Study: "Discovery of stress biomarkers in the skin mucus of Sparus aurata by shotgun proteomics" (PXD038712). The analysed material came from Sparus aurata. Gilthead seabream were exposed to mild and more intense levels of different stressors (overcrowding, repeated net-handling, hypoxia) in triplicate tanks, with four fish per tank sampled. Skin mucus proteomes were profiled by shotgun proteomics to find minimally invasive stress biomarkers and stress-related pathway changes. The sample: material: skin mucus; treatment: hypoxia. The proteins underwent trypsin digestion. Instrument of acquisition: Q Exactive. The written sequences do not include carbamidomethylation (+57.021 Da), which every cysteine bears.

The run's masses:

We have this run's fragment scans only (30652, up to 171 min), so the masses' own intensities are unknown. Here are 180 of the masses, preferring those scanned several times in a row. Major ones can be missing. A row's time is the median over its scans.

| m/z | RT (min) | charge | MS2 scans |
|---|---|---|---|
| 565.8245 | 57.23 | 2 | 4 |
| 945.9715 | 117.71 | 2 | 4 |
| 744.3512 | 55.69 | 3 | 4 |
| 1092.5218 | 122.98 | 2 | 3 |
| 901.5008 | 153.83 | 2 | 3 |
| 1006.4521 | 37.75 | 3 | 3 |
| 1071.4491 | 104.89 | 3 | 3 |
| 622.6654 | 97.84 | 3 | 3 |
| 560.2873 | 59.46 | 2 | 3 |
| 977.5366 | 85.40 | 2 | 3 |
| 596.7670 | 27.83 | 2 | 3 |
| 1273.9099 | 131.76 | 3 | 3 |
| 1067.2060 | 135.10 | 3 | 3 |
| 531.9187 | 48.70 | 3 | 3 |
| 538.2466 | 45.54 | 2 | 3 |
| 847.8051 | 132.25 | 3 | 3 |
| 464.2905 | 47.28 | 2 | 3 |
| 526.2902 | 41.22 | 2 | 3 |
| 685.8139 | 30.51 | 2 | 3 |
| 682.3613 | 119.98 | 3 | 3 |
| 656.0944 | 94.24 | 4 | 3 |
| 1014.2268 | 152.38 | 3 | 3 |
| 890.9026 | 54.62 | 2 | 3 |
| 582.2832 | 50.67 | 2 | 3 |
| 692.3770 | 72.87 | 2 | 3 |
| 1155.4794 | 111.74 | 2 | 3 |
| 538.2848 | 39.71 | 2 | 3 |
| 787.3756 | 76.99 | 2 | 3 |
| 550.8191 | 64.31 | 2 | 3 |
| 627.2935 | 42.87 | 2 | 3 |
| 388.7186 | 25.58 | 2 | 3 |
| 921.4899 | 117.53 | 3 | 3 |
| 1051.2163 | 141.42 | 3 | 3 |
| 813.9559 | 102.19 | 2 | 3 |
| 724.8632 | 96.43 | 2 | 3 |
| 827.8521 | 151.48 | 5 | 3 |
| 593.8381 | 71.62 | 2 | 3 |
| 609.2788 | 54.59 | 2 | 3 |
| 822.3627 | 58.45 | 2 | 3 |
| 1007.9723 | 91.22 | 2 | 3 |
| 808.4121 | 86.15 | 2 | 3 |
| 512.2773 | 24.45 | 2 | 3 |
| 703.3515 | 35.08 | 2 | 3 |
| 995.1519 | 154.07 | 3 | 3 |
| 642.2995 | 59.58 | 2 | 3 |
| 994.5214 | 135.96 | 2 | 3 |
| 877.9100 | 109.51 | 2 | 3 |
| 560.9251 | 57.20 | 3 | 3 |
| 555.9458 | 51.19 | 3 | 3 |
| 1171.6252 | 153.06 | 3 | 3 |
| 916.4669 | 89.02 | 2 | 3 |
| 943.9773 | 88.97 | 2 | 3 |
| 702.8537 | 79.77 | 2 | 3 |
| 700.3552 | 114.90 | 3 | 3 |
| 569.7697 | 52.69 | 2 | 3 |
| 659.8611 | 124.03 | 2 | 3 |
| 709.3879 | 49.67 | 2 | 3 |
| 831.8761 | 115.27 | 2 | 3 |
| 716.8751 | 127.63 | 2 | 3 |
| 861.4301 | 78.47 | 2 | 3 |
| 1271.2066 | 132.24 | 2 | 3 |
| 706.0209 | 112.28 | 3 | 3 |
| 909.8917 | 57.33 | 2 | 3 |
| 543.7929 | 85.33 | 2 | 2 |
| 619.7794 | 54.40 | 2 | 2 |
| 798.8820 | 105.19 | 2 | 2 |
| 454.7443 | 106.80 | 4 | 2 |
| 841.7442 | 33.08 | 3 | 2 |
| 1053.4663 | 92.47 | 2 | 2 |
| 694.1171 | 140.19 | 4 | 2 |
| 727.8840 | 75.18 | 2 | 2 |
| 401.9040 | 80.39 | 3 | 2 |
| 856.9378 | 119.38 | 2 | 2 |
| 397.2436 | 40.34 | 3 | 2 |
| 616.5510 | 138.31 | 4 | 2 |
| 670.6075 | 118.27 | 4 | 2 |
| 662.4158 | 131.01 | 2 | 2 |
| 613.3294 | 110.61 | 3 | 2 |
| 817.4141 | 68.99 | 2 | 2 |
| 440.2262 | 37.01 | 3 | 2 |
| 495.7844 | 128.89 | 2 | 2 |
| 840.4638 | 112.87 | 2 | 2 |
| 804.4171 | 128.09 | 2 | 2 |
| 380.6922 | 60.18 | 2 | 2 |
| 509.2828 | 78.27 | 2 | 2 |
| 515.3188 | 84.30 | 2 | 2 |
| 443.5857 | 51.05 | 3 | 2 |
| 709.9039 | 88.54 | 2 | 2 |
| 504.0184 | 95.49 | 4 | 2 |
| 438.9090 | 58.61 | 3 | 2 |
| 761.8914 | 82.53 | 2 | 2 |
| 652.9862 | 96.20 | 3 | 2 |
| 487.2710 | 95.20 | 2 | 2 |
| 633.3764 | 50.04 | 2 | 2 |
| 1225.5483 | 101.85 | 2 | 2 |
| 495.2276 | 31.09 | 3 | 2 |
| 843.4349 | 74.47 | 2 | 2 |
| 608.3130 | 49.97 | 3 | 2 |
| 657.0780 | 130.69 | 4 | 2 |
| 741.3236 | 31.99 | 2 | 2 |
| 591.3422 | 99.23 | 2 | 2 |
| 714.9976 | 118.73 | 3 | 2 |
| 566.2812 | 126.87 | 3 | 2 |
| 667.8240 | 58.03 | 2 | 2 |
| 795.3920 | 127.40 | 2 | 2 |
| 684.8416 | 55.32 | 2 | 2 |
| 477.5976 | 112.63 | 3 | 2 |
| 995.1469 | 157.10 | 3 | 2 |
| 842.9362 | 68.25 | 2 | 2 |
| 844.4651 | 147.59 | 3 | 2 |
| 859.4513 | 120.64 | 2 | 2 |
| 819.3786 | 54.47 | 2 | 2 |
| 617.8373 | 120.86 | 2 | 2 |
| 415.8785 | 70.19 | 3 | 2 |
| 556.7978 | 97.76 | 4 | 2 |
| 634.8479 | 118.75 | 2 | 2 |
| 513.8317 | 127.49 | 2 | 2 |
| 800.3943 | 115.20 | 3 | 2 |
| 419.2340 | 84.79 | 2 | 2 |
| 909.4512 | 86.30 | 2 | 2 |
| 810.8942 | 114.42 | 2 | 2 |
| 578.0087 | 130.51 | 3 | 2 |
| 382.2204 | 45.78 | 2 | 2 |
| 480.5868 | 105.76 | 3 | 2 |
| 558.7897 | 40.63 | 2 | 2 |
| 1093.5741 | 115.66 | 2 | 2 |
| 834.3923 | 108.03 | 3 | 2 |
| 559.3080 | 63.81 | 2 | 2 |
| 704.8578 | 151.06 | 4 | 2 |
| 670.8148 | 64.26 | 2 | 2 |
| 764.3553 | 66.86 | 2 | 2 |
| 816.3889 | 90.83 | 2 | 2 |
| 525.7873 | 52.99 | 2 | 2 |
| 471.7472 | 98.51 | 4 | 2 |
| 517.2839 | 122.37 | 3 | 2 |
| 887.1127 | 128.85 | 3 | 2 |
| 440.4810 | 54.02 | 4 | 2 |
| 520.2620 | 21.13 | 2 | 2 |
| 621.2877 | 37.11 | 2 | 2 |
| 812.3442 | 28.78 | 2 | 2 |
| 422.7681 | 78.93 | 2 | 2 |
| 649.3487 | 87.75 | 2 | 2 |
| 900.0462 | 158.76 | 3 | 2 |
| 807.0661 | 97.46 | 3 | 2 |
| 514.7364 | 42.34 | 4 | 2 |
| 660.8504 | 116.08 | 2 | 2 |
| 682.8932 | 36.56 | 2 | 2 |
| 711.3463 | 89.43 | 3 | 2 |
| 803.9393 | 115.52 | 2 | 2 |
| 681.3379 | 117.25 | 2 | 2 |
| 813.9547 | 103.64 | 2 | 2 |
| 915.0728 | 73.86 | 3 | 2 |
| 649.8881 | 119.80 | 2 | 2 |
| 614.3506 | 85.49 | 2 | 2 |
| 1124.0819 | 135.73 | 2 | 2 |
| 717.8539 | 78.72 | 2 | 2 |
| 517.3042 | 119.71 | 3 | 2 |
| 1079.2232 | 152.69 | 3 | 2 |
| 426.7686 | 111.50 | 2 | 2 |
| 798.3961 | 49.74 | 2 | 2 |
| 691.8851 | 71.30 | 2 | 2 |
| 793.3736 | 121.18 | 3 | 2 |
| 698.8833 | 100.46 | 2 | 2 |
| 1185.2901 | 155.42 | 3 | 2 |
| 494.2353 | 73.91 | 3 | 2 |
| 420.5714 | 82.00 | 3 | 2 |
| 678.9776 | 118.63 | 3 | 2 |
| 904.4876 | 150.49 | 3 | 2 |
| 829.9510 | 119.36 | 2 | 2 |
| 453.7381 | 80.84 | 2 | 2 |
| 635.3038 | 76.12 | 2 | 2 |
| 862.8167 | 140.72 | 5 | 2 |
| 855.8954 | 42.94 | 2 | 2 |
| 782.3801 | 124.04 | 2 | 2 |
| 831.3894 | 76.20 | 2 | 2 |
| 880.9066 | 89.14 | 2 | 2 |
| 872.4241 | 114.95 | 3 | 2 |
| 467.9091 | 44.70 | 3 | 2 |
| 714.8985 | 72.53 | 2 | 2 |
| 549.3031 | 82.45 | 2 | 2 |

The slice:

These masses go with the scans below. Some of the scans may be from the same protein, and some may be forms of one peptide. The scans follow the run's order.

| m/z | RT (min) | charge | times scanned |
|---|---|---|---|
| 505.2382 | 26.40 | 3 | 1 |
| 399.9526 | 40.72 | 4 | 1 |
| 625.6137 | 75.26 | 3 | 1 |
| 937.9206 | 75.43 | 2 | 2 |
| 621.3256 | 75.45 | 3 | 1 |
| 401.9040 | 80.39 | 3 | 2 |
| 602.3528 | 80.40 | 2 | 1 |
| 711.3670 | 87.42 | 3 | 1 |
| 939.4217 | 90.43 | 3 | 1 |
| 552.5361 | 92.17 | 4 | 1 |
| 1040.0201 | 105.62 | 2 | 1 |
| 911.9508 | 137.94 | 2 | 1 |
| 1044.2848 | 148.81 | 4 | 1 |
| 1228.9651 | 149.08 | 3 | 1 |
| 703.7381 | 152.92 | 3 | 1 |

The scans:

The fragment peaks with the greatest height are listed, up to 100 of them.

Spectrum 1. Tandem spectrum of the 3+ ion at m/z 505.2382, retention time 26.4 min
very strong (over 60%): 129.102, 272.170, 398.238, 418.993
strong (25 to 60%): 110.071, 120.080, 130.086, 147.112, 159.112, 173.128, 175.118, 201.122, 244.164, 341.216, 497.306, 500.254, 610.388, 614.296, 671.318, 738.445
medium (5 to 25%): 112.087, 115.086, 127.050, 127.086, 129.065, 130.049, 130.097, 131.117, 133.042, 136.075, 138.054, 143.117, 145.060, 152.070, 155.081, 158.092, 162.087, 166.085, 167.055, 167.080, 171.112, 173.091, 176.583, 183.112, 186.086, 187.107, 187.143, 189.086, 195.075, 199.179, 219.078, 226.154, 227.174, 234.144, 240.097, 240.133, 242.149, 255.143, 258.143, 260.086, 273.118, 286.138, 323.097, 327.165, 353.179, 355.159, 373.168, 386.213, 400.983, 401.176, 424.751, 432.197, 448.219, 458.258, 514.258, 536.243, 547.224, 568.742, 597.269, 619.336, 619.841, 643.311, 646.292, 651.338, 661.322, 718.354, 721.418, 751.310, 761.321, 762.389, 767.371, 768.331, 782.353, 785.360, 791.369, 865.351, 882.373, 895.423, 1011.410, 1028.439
Assigned peaks: y2 272.17, y1 175.12, y4 500.25, y6 671.32, y5 614.30, y2-NH3 255.14, b2 171.11, b4-H2O 355.16, internal GDS 260.09, y3 386.21, b4 373.17, a2 143.12, y7 785.36, y8-NH3 882.37, b3 286.14, a3 258.14, Imm-R-NH3 112.09, y1-NH3 158.09, y9-NH3 1011.41, y5-NH3 597.27, y9 1028.44, y7-NH3 768.33
Possible peptides:
#1 IGDSLENNGNNNPR (near certain)
Protein: F-lectin (A0A190KRF1)
Probable second peptide in the scan: SGQQIVGPPK, 2+, precursor 505.79. Ions: b2 145.06, y1 147.11, y2 244.16, b3 273.12, y3 341.22, y4 398.24, b4 401.18, y5 497.31, b5 514.26, y6 610.39, y7 738.45

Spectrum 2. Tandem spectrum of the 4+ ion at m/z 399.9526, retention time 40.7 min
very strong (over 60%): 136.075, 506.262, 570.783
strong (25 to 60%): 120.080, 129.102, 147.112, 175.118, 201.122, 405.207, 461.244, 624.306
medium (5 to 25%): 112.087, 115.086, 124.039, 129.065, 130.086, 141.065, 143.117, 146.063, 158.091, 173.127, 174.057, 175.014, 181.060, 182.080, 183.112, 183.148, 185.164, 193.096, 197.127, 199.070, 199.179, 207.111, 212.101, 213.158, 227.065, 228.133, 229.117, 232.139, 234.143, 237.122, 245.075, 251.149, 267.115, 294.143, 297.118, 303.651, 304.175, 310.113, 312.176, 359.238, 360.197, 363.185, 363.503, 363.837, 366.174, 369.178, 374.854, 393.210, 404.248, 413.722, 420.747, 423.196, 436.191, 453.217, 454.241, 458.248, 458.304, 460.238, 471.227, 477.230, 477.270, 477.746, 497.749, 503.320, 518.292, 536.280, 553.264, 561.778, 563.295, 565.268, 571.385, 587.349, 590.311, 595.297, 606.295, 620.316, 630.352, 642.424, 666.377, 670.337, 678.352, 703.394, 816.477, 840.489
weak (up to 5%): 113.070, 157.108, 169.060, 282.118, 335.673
Assigned peaks: y9(2+) 570.78, y8(2+) 506.26, y1 175.12, Imm-F 120.08, y6-NH3(2+) 405.21, y10(2+) 620.32, y5 670.34, y9-H2O(2+) 561.78, y2 312.18, Imm-R-NH3 112.09, y1-NH3 158.09, b2-H2O 227.07, internal EGQR 471.23, y6(2+) 413.72, b2 245.08, y7(2+) 477.75, y8-NH3(2+) 497.75, y1-H2O 157.11, y5(2+) 335.67
Possible peptides:
#1 EDLVEGQRPNFHR (near certain)
Protein: Chromosome 4 open reading frame 33 (C4orf33, A0A671YRS5)
Probable second peptide in the scan: IHDAQLLTER, 3+, precursor 399.22. Ions: b2 251.15, b3 366.17, y4 518.29, b5 565.27, b6 678.35

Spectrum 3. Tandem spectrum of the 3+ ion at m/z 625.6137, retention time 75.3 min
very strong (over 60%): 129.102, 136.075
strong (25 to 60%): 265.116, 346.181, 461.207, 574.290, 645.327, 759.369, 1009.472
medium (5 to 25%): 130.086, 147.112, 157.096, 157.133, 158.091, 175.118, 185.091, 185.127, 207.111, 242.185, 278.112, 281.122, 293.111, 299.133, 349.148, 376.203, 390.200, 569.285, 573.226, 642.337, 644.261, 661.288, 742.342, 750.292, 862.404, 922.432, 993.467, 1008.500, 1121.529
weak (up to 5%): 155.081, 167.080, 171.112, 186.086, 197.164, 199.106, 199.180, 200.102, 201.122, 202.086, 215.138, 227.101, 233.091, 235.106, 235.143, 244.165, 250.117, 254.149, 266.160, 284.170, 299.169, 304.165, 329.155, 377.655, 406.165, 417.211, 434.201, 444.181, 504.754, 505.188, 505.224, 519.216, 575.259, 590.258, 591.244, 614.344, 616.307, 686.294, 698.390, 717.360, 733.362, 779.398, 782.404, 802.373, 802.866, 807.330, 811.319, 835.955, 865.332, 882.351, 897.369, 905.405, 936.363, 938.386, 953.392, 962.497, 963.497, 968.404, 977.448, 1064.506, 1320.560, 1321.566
Assigned peaks: Imm-Y 136.08, y3 346.18, y4 461.21, y5 574.29, y7 759.37, a2 265.12, y6 645.33, y1 175.12, y8 922.43, b2 293.11, internal PSN 299.13, internal NY 278.11, y9 993.47, b5-H2O 573.23, internal AI 185.13, y1-NH3 158.09, internal PS 185.09, y7-NH3 742.34, y11 1121.53, internal AI-CO 157.13, internal AY-CO 207.11, internal AYN 349.15, internal PSN-H2O 281.12, internal PS-CO 157.10, b9 953.39, y4-NH3 444.18, internal EP 227.10, y8-NH3 905.41, internal NA 186.09, internal AY 235.11, b7 811.32, b8 882.35, internal EP-CO 199.11, b9-NH3 936.36, y10 1064.51, y3-NH3 329.16, internal PSNYG 519.22, internal NY-CO 250.12, b8-NH3 865.33, internal PS-H2O 167.08, internal GAA 200.10, internal NAI 299.17
Possible peptides:
#1 YEPSNYGAAYNAIDGNR (near certain)
Protein: F-lectin (A0A190KRF1)

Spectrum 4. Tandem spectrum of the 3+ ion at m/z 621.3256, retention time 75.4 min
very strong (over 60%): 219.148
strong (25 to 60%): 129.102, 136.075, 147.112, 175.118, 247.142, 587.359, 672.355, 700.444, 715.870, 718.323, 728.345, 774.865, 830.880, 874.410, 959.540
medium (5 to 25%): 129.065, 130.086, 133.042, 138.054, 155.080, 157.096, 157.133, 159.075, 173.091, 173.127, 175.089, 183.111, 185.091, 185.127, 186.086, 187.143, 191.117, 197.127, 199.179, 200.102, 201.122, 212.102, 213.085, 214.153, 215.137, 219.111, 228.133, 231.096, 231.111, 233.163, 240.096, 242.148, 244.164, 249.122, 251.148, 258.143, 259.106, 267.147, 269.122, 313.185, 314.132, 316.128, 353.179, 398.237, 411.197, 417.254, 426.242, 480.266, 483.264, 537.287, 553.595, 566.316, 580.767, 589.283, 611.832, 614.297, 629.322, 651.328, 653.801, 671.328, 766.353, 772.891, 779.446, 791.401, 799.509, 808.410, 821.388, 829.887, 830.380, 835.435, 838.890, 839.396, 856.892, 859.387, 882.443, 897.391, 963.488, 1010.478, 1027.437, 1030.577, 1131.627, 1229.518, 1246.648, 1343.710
Assigned peaks: a2 219.15, y5 587.36, y12(2+) 672.36, y1-H2O 129.10, b2 247.14, y6 700.44, y8 959.54, y1 147.11, y13(2+) 715.87, y15(2+) 808.41, y12 1343.71, y1-NH3 130.09, y7 799.51, Imm-C(cam) 133.04, y10 1131.63, y14(2+) 772.89, y10(2+) 566.32, y9 1030.58, internal PDT 314.13, y11 1246.65, internal IGLN 398.24, y3 417.25
Possible peptides:
#1 VFANSPDTACVIGLNRK (near certain)
Protein: ATP-dependent 6-phosphofructokinase (PFKL, A0A671Z490)

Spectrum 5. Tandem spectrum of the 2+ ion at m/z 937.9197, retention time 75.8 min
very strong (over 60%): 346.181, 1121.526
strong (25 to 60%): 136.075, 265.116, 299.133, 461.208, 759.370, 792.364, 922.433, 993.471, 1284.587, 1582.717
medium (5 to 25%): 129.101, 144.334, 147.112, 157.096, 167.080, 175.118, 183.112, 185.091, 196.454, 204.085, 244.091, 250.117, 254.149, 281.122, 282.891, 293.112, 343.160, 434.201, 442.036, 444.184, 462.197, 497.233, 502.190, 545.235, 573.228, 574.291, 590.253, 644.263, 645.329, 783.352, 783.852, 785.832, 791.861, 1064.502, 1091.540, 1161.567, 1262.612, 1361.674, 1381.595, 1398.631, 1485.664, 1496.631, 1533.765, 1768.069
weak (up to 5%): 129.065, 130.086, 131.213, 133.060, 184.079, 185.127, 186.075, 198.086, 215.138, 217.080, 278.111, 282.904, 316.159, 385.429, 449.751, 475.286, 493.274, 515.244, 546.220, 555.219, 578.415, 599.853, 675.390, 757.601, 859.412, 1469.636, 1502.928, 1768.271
Same neutral mass as scan 3, at another charge. The peaks in common include that scan's y4, y5, y6, y7, y8, y9, y10 and y11.
Assigned peaks: y11 1121.53, y3 346.18, y9 993.47, y8 922.43, internal PSN 299.13, Imm-Y 136.08, y15(2+) 13C 792.36, a2 265.12, y7 759.37, y12 1284.59, y4 461.21, y15 1582.72, y10 1064.50, y15(2+) 791.86, internal PSN-H2O 281.12, y6 645.33, y13 1398.63, b2 293.11, internal PS 185.09, b5-H2O 573.23, y14 1485.66, internal PSNY 462.20, y5 574.29, y1 175.12, y15-NH3(2+) 13C 783.85, internal PS-H2O 167.08, internal PS-CO 157.10, y9(2+) 497.23, internal NY-CO 250.12, y15-NH3(2+) 783.35, y13-NH3 1381.60, internal PSNYGA 590.25, y4-NH3 444.18, internal NY 278.11, internal AI 185.13, internal GA 129.07
Possible peptides:
#1 YEPSNYGAAYNAIDGNR (near certain)
Protein: F-lectin (A0A190KRF1)

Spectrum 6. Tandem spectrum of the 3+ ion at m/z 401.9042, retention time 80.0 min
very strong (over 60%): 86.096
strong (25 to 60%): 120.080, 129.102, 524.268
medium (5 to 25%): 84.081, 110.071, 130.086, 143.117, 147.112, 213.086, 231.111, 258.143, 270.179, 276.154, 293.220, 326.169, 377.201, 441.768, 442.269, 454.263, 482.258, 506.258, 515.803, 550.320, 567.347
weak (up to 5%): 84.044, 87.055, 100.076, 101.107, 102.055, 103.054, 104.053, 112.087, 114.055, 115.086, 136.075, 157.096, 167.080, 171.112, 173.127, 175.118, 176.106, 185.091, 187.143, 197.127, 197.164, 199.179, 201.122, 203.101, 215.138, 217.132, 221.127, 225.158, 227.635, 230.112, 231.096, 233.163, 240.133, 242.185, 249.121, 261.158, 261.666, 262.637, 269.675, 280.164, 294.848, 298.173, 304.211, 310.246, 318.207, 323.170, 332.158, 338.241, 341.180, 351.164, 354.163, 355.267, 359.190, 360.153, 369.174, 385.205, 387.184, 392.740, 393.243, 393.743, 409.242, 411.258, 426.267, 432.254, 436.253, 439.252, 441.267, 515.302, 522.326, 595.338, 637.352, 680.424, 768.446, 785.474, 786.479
Assigned peaks: Imm-L/I 86.10, Imm-F 120.08, y1-H2O 129.10, y4 524.27, Imm-K-NH3 84.08, y1 147.11, y3 377.20, internal PDL 326.17, internal PD 213.09, y2-H2O 258.14, y2 276.15, y1-NH3 130.09, b4 454.26, internal FT-H2O 231.11, y4-H2O 506.26, b5-NH3 550.32, b5 567.35, internal PD-CO 185.09, Imm-E 102.06, Imm-E-H2O 84.04, b2 242.19, y5 637.35, internal LF-CO 233.16, internal FT-CO 221.13, internal TE-CO 203.10, b4(2+) 227.64, internal PDLL 439.25, internal FT 249.12, internal TE 231.10, y4(2+) 262.64, y3-H2O 359.19, b4-H2O 436.25, internal LF 261.16, b2-NH3 225.16, a4 426.27, b6 680.42, internal KPD 341.18, Imm-K 101.11
Possible peptides:
#1 LKPDLLFTEK (near certain)
Protein: T-complex protein 1 subunit gamma (CCT3, A0A671URF2)

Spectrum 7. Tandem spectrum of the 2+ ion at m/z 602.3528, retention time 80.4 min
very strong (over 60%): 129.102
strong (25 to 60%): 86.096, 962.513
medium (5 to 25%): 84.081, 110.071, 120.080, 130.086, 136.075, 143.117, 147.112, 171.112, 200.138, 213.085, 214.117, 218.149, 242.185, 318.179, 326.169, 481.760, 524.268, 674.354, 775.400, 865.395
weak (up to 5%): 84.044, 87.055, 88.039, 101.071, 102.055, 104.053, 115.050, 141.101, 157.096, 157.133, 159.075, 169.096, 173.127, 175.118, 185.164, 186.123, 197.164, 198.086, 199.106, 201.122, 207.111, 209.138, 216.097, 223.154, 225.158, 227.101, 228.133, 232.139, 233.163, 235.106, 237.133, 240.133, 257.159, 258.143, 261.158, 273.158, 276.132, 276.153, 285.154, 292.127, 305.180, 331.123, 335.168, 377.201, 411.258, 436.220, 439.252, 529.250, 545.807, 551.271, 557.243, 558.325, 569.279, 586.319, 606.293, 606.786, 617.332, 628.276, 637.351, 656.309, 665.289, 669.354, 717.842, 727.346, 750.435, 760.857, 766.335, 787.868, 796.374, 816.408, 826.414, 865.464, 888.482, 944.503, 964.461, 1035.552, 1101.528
Same neutral mass as scan 6, at another charge and at about the same time. The peaks in common include that scan's b2, y1, y2, y3, y4 and y5.
Assigned peaks: y1-H2O 129.10, y8 962.51, Imm-L/I 86.10, Imm-F 120.08, Imm-K-NH3 84.08, y1 147.11, y8(2+) 481.76, b2 242.19, y1-NH3 130.09, y4 524.27, internal PDL 326.17, y6 750.44, y3 377.20, Imm-E-H2O 84.04, internal PDLL 439.25, y9(2+) 545.81, Imm-D 88.04, y5 637.35, Imm-E 102.06, internal PDLLF 586.32, y7 865.46, b2-NH3 225.16, y2 276.15, y2-H2O 258.14, y8-H2O 944.50
Possible peptides:
#1 LKPDLLFTEK (near certain)
Protein: T-complex protein 1 subunit gamma (CCT3, A0A671URF2)
Probable second peptide in the scan: GGVASGFQHVVTNDMSAK, 3+, precursor 602.29. Ions: b2 115.05, b3 214.12, y2 218.15, b4 285.15, y3 305.18, y4 436.22, y6 665.29, y7 766.34, y10 1101.53

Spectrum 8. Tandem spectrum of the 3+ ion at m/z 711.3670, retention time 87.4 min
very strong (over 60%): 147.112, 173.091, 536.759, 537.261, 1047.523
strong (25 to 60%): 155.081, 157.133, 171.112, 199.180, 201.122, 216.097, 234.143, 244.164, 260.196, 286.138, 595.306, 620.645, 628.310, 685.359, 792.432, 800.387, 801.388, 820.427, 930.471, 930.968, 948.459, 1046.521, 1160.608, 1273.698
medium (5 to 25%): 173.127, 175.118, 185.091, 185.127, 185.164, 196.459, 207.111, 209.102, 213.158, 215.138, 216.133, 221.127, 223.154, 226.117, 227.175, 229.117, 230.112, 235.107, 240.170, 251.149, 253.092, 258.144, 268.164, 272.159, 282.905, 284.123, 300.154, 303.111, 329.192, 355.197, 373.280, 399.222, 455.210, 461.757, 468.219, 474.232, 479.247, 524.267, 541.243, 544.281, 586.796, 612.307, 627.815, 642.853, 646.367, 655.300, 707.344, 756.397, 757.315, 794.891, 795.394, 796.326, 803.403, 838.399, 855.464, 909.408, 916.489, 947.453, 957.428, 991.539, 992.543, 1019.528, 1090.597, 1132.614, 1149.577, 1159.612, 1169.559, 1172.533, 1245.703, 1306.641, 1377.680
Assigned peaks: y1 147.11, b2 173.09, y9 1047.52, b2-H2O 155.08, y5 595.31, y18(2+) 13C 930.97, y18(2+) 930.47, a3 244.16, y18(3+) 620.65, y2 234.14, y7 803.40, y9(2+) 524.27, internal AVP 268.16, y12 1306.64, internal GIS 258.14, b3 272.16, internal PGIS 355.20, y2-H2O 216.13, y8 916.49, internal ASA 230.11, y13 1377.68
Possible peptides:
#1 TAVPGISQASATMIAHPYTSK as its M+1 isotope (near certain)
Protein: Complement component c3a, duplicate 5 (LOC115591460, A0A671XMM3)

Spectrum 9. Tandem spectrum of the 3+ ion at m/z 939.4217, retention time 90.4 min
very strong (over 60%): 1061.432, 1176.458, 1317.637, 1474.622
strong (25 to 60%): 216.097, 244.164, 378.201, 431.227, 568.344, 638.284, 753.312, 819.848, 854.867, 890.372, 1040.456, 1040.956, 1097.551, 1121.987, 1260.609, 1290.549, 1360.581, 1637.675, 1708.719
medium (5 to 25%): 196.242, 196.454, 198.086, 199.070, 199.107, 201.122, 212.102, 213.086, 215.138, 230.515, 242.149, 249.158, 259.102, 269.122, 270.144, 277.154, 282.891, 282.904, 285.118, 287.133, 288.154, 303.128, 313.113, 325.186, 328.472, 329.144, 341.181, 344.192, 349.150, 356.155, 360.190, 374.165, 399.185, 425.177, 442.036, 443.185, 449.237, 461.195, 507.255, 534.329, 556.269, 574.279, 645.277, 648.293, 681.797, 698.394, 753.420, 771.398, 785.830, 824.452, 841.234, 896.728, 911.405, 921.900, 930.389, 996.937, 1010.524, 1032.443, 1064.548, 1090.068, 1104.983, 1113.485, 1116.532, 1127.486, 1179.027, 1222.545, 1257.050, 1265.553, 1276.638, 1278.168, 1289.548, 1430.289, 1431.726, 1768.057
Assigned peaks: y9 1061.43, y10 1176.46, y13 1474.62, y5 638.28, y12 1360.58, y15 1708.72, internal SQ 216.10, y19(2+) 13C 1040.96, y6 753.31, y20(2+) 1121.99, y15(2+) 854.87, y14 1637.68, y11 13C 1290.55, y7 890.37, y19(2+) 1040.46, y23(2+) 1265.55, b3-H2O 269.12, internal SNG 259.10, y18(2+) 996.94, internal SQ-H2O 198.09, y11 1289.55, internal SQS 303.13, internal LY-CO 249.16, b6-H2O 556.27, internal LY 277.15, internal SQS-H2O 285.12, b4 374.17, internal SL 201.12, b5-H2O 443.19, y16(2+) 911.41, y23-NH3(2+) 1257.05, b6 574.28, b4-H2O 356.16, internal AYN 349.15, internal SSL-H2O 270.14, b5 461.20, internal GIA 242.15, b3 287.13, y11(2+) 645.28, internal SSL 288.15
Possible peptides:
#1 ASQSSLYSNGIAYNAIDGNHDSNFDR (near certain)
Protein: a variant or close relative of F-lectin (A0A190KRF1)

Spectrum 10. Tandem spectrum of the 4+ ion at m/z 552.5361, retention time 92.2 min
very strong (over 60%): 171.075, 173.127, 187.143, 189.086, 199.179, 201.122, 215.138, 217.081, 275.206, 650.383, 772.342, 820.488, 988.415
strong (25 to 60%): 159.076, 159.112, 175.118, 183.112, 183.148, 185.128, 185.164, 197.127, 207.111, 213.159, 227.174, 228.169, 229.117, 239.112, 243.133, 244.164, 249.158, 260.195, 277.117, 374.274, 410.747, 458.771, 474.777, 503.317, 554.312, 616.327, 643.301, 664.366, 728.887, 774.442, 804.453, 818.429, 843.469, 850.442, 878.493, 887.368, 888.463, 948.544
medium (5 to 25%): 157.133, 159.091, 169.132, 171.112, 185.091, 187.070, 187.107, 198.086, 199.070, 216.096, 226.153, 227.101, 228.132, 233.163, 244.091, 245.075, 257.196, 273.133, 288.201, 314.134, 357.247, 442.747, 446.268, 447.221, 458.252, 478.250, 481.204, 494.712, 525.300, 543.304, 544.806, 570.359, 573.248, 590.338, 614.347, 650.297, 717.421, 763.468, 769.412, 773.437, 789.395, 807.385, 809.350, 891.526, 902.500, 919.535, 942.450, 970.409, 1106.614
Assigned peaks: b8 988.42, y5 650.38, b2 217.08, y7 820.49, y2 275.21, a2 189.09, y9 948.54, y3 374.27, y4 503.32, y9(2+) 474.78, y7(2+) 410.75, y11-H2O(2+) 544.81, y11 1106.61, b8-H2O 970.41, b2-H2O 199.07, y8 891.53, internal GTG-H2O 198.09, y2-H2O 257.20, internal GLFE 447.22, y6 763.47, b8(2+) 494.71, internal GTG 216.10, y8(2+) 446.27, y10(2+) 525.30, y3-NH3 357.25
Possible peptides:
#1 TDELREEDIGTGAGLFEVKK (near certain)
Protein: T-complex protein 1 subunit gamma (CCT3, A0A671URF2)

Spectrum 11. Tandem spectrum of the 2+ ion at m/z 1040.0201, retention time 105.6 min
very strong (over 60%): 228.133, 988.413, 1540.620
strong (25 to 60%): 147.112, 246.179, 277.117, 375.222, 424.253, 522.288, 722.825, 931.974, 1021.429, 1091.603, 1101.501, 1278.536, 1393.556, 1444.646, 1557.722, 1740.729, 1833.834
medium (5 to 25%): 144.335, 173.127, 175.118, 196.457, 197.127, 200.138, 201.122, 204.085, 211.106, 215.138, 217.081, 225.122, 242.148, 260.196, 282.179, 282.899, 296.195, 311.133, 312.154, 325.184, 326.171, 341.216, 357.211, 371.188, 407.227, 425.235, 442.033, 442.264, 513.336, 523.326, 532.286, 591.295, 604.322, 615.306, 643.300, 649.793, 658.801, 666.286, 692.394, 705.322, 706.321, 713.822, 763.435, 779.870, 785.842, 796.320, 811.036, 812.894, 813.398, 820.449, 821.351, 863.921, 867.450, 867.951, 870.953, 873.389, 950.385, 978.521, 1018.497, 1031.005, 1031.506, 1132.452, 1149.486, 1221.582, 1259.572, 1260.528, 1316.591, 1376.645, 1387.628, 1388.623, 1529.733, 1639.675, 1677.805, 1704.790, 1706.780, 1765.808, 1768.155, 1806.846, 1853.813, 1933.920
Compared with scan 10, the neutral mass is about 128.09 Da lighter. Recurring here: that scan's b2 and b8. Shifted by that mass: scan 10's y2 to 147.11 (y1 here), y3 to 246.18 (y2 here), y4 to 375.22 (y3 here), y5 to 522.29 (y4 here), y7 to 692.39 (y6 here).
Assigned peaks: b8 988.41, y2 246.18, y1 147.11, b17 1833.83, y17(2+) 931.97, b14 1444.65, y11 1091.60, b15 1557.72, y4 522.29, b9 1101.50, b14(2+) 722.83, y3 375.22, y3-H2O 357.21, b16 1704.79, precursor-NH3(2+) 1031.51, b14-H2O(2+) 713.82, b13 13C 1388.62, b13 1387.63, a15 1529.73, y16(2+) 13C 867.95, y10 978.52, y16(2+) 867.45, y8 820.45, internal AGL 242.15, b7 873.39, b12(2+) 658.80, b12 1316.59, b2 217.08, precursor-H2O(2+) 1031.01, b12-H2O(2+) 649.79, y7 763.44, b5 615.31, y6 692.39, b11 1259.57
Possible peptides:
#1 TDELREEDIGTGAGLFEVK (near certain)
Protein: T-complex protein 1 subunit gamma (CCT3, A0A671URF2)

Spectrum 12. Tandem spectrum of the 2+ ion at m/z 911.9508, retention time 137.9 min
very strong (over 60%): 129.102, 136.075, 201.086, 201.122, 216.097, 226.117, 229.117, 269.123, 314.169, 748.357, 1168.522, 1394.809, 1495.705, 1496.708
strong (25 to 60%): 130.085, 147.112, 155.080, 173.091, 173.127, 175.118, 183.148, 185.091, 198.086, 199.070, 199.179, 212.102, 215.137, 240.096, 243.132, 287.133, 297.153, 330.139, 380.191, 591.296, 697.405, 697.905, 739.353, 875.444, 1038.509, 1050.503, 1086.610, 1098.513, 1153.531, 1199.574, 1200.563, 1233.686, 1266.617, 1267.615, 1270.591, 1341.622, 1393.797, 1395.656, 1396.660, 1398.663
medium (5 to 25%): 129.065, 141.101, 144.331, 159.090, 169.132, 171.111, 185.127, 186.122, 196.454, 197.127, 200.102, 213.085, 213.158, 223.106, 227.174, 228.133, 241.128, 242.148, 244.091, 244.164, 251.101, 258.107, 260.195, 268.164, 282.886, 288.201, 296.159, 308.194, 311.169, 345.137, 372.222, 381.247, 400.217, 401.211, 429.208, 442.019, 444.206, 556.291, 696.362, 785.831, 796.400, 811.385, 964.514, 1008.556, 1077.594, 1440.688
Assigned peaks: y14(2+) 748.36, Imm-Y 136.08, b2 229.12, a2 201.12, internal PGA 226.12, y14 13C 1496.71, y14 1495.71, y12 1341.62, y11 1270.59, y9 1098.51, y10 1199.57, y1 175.12, internal PGAA 297.15, y14-H2O(2+) 739.35, y13 1398.66, y6 696.36, Imm-W 159.09, y7 811.39, internal GAA 200.10
Possible peptides:
#1 DLVPGAATWTDIYSTGR (near certain)
Protein: Complement component c3a, duplicate 5 (LOC115591460, A0A671XMM3)

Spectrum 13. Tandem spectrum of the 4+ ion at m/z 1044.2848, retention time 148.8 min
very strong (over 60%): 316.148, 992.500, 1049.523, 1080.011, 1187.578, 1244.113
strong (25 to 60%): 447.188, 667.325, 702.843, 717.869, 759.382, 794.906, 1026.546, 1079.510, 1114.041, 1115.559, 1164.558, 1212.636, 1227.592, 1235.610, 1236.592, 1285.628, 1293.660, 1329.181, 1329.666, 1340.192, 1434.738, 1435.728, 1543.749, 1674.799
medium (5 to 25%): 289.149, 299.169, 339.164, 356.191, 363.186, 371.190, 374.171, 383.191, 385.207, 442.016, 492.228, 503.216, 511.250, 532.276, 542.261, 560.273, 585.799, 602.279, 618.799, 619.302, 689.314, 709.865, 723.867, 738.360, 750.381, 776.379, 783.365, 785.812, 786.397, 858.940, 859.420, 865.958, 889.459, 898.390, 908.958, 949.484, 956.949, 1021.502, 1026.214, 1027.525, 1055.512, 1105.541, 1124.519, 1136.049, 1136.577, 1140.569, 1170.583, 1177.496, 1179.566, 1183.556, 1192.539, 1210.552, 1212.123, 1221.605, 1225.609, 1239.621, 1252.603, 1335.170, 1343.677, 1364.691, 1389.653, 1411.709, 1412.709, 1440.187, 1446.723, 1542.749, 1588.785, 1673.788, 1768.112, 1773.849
Assigned peaks: y21(2+) 1244.11, y20(2+) 1187.58, y17(2+) 992.50, y18(2+) 1049.52, b12 1236.59, b16(2+) 794.91, b15(2+) 759.38, y19(2+) 1114.04, b13(2+) 667.33, y22(2+) 1293.66, y21-NH3(2+) 1235.61, y23(2+) 1329.18, y25-NH3(2+) 1412.71, b15-H2O(2+) 750.38, b12(2+) 13C 619.30, y24(2+) 1364.69, b14(2+) 723.87, b16-NH3(2+) 786.40, b12(2+) 618.80, b10(2+) 511.25, b14 1446.72, internal LQN 356.19, b16 1588.79, b10 1021.50
Possible peptides:
#1 IGNSLQDHGVTNPLAAVIFENPAVNSFTFTLQNRFEGR (very likely)
Protein: F-lectin (A0A190KRF1)

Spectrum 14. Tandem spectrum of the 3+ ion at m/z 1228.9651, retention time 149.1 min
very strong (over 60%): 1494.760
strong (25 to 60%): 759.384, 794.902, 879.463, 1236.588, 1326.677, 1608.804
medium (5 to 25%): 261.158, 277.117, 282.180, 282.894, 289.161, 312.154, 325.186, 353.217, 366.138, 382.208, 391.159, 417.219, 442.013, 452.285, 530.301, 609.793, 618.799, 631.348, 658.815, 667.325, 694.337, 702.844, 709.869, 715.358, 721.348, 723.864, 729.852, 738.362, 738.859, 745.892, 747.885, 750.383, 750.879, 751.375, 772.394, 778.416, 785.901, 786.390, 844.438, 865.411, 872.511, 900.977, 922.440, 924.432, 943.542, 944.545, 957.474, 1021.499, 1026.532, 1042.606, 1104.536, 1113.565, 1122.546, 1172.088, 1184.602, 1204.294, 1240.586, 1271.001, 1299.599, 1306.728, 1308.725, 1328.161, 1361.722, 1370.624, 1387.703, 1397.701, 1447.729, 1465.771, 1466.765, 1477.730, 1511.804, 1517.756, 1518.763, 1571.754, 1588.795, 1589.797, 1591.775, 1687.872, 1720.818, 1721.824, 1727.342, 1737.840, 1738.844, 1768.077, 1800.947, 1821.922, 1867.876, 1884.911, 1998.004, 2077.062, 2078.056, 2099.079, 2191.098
Compared with scan 13, this peptide measures about 489.24 Da lighter. Shared peaks include that scan's b10, b12, b12(2+), b13(2+), b14(2+), b15(2+), b16 and b16(2+). Shifted by that mass, divided by the ion's charge: that scan's y17(2+) to 747.89 (y13(2+) here).
Assigned peaks: y13 1494.76, b16(2+) 794.90, b15(2+) 759.38, y14 1608.80, y11 1326.68, b12 1236.59, y7 879.46, y9 1113.57, y16 1884.91, b17 1687.87, y5 631.35, y13(2+) 747.89, b16-NH3(2+) 786.39, y15 13C 1738.84, b17(2+) 844.44, y3 417.22, b14(2+) 723.86, y15 1737.84, y17 1998.00, y4 530.30, b29-H2O(2+) 1518.76, b18 1800.95, y6 778.42, b13(2+) 667.33, b10 1021.50, b12(2+) 618.80, y2 289.16, b15-NH3(2+) 13C 751.38, internal PLA 282.18, y8 1026.53, b16 13C 1589.80, internal PLAA 353.22, internal FEN 391.16, b15-NH3(2+) 750.88, y15-NH3 13C 1721.82, b21 2191.10, y12 1397.70, b16 1588.80, b20 13C 2078.06, y14-NH3 1591.78, b15 1517.76, y13-NH3 1477.73, b11 1122.55, y15-NH3 1720.82, internal IF 261.16, internal NPAV 382.21, internal NPL 325.19, b20 2077.06, b11-H2O 1104.54, y16-NH3 1867.88, internal PLAAV 452.29, b16-H2O(2+) 785.90, b12-H2O(2+) 609.79, b9 922.44, b18(2+) 900.98, b8 865.41, b15-H2O(2+) 750.38, b13-NH3(2+) 658.82, b14-NH3(2+) 715.36, internal FE 277.12
Possible peptides:
#1 IGNSLQDHGVTNPLAAVIFENPAVNSFTFTLQNR (near certain)
Protein: F-lectin (A0A190KRF1)

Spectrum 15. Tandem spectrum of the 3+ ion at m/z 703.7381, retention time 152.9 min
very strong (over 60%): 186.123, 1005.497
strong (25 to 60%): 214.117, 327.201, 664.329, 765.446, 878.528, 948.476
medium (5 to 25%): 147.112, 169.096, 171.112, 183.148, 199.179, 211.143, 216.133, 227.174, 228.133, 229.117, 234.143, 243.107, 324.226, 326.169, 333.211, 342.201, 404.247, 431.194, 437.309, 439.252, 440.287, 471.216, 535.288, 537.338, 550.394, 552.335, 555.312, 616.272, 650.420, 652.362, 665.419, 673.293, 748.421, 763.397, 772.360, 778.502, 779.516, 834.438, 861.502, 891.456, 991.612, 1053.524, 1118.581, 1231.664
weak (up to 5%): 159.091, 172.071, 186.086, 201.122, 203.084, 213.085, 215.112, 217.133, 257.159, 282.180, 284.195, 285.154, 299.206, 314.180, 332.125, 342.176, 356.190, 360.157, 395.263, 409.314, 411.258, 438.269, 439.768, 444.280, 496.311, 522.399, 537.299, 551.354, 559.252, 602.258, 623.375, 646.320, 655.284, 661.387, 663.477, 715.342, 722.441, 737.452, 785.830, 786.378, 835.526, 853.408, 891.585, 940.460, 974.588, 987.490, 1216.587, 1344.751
Assigned peaks: a2 186.12, y11 1005.50, b2 214.12, b8 878.53, b3 327.20, b7 765.45, y10 948.48, y6 664.33, y2 234.14, internal PLL 324.23, y12 1118.58, y7 763.40, y5 535.29, internal PL 211.14, b9 991.61, y9 891.46, b8-NH3 861.50, internal LL-CO 199.18, internal PLLL 437.31, y4 404.25, b5 555.31, internal LLDP 439.25, internal LDP 326.17, internal PL-CO 183.15, y1 147.11, y3 333.21, internal LL 227.17, internal LG 171.11, y13 1231.66, internal GGGA 243.11, b6 652.36, internal LLD 342.20, internal PLLLL 550.39, y8 834.44, internal AVEM 431.19, b4 440.29, internal LD 229.12, internal LGG 228.13, b7-NH3 748.42, y2-H2O 216.13, internal EMA 332.13, b5-H2O 537.30, internal LD-CO 201.12, y6-H2O 646.32, internal VEM 360.16, internal GGA 186.09, y11-H2O 987.49, b9-NH3 974.59, internal LGGG 285.15, internal GGG 172.07, a3 299.21, y14 1344.75, internal MA 203.08, internal DP 213.09, internal LLG 284.20, a7 737.45
Possible peptides:
#1 NVLLDPLLLLGGGAVEMAVSK (near certain)
Protein: T-complex protein 1 subunit gamma (CCT3, A0A671URF2)

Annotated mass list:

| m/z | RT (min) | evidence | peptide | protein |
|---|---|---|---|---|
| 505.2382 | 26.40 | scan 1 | IGDSLENNGNNNPR | F-lectin (A0A190KRF1) |
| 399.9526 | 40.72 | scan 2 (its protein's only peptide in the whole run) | EDLVEGQRPNFHR | C4orf33 (rests on one peptide) |
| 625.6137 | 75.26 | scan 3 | YEPSNYGAAYNAIDGNR | F-lectin (A0A190KRF1) |
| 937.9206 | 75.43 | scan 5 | YEPSNYGAAYNAIDGNR | F-lectin (A0A190KRF1) |
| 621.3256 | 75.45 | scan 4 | VFANSPDTACVIGLNRK | PFKL |
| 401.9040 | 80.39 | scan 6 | LKPDLLFTEK | CCT3 |
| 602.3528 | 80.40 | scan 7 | LKPDLLFTEK | CCT3 |
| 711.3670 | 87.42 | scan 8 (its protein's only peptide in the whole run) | TAVPGISQASATMIAHPYTSK as its M+1 isotope | Complement component c3a, duplicate 5 (A0A671XMM3) (rests on one peptide) |
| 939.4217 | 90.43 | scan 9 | ASQSSLYSNGIAYNAIDGNHDSNFDR | a variant or close relative of F-lectin (A0A190KRF1) |
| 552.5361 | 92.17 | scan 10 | TDELREEDIGTGAGLFEVKK | CCT3 |
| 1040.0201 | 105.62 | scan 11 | TDELREEDIGTGAGLFEVK | CCT3 |
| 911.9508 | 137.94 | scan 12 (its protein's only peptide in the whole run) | DLVPGAATWTDIYSTGR | Complement component c3a, duplicate 5 (A0A671XMM3) (rests on one peptide) |
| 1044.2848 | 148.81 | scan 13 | IGNSLQDHGVTNPLAAVIFENPAVNSFTFTLQNRFEGR | F-lectin (A0A190KRF1) |
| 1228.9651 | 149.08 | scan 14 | IGNSLQDHGVTNPLAAVIFENPAVNSFTFTLQNR | F-lectin (A0A190KRF1) |
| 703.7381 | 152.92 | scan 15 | NVLLDPLLLLGGGAVEMAVSK | CCT3 |

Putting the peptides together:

- Scans 1, 3, 5, 9, 13 and 14: 5 peptides of F-lectin (A0A190KRF1) or of its close relatives.
- Scans 6, 7, 10, 11 and 15: 4 peptides of T-complex protein 1 subunit gamma (CCT3, A0A671URF2). These scans cover residues 284-293, 334-353 and 399-419 of its 540 residues.
- Scans 8 and 12: 2 peptides of Complement component c3a, duplicate 5 (LOC115591460, A0A671XMM3). These scans cover residues 430-450 and 960-976 of its 1660 residues.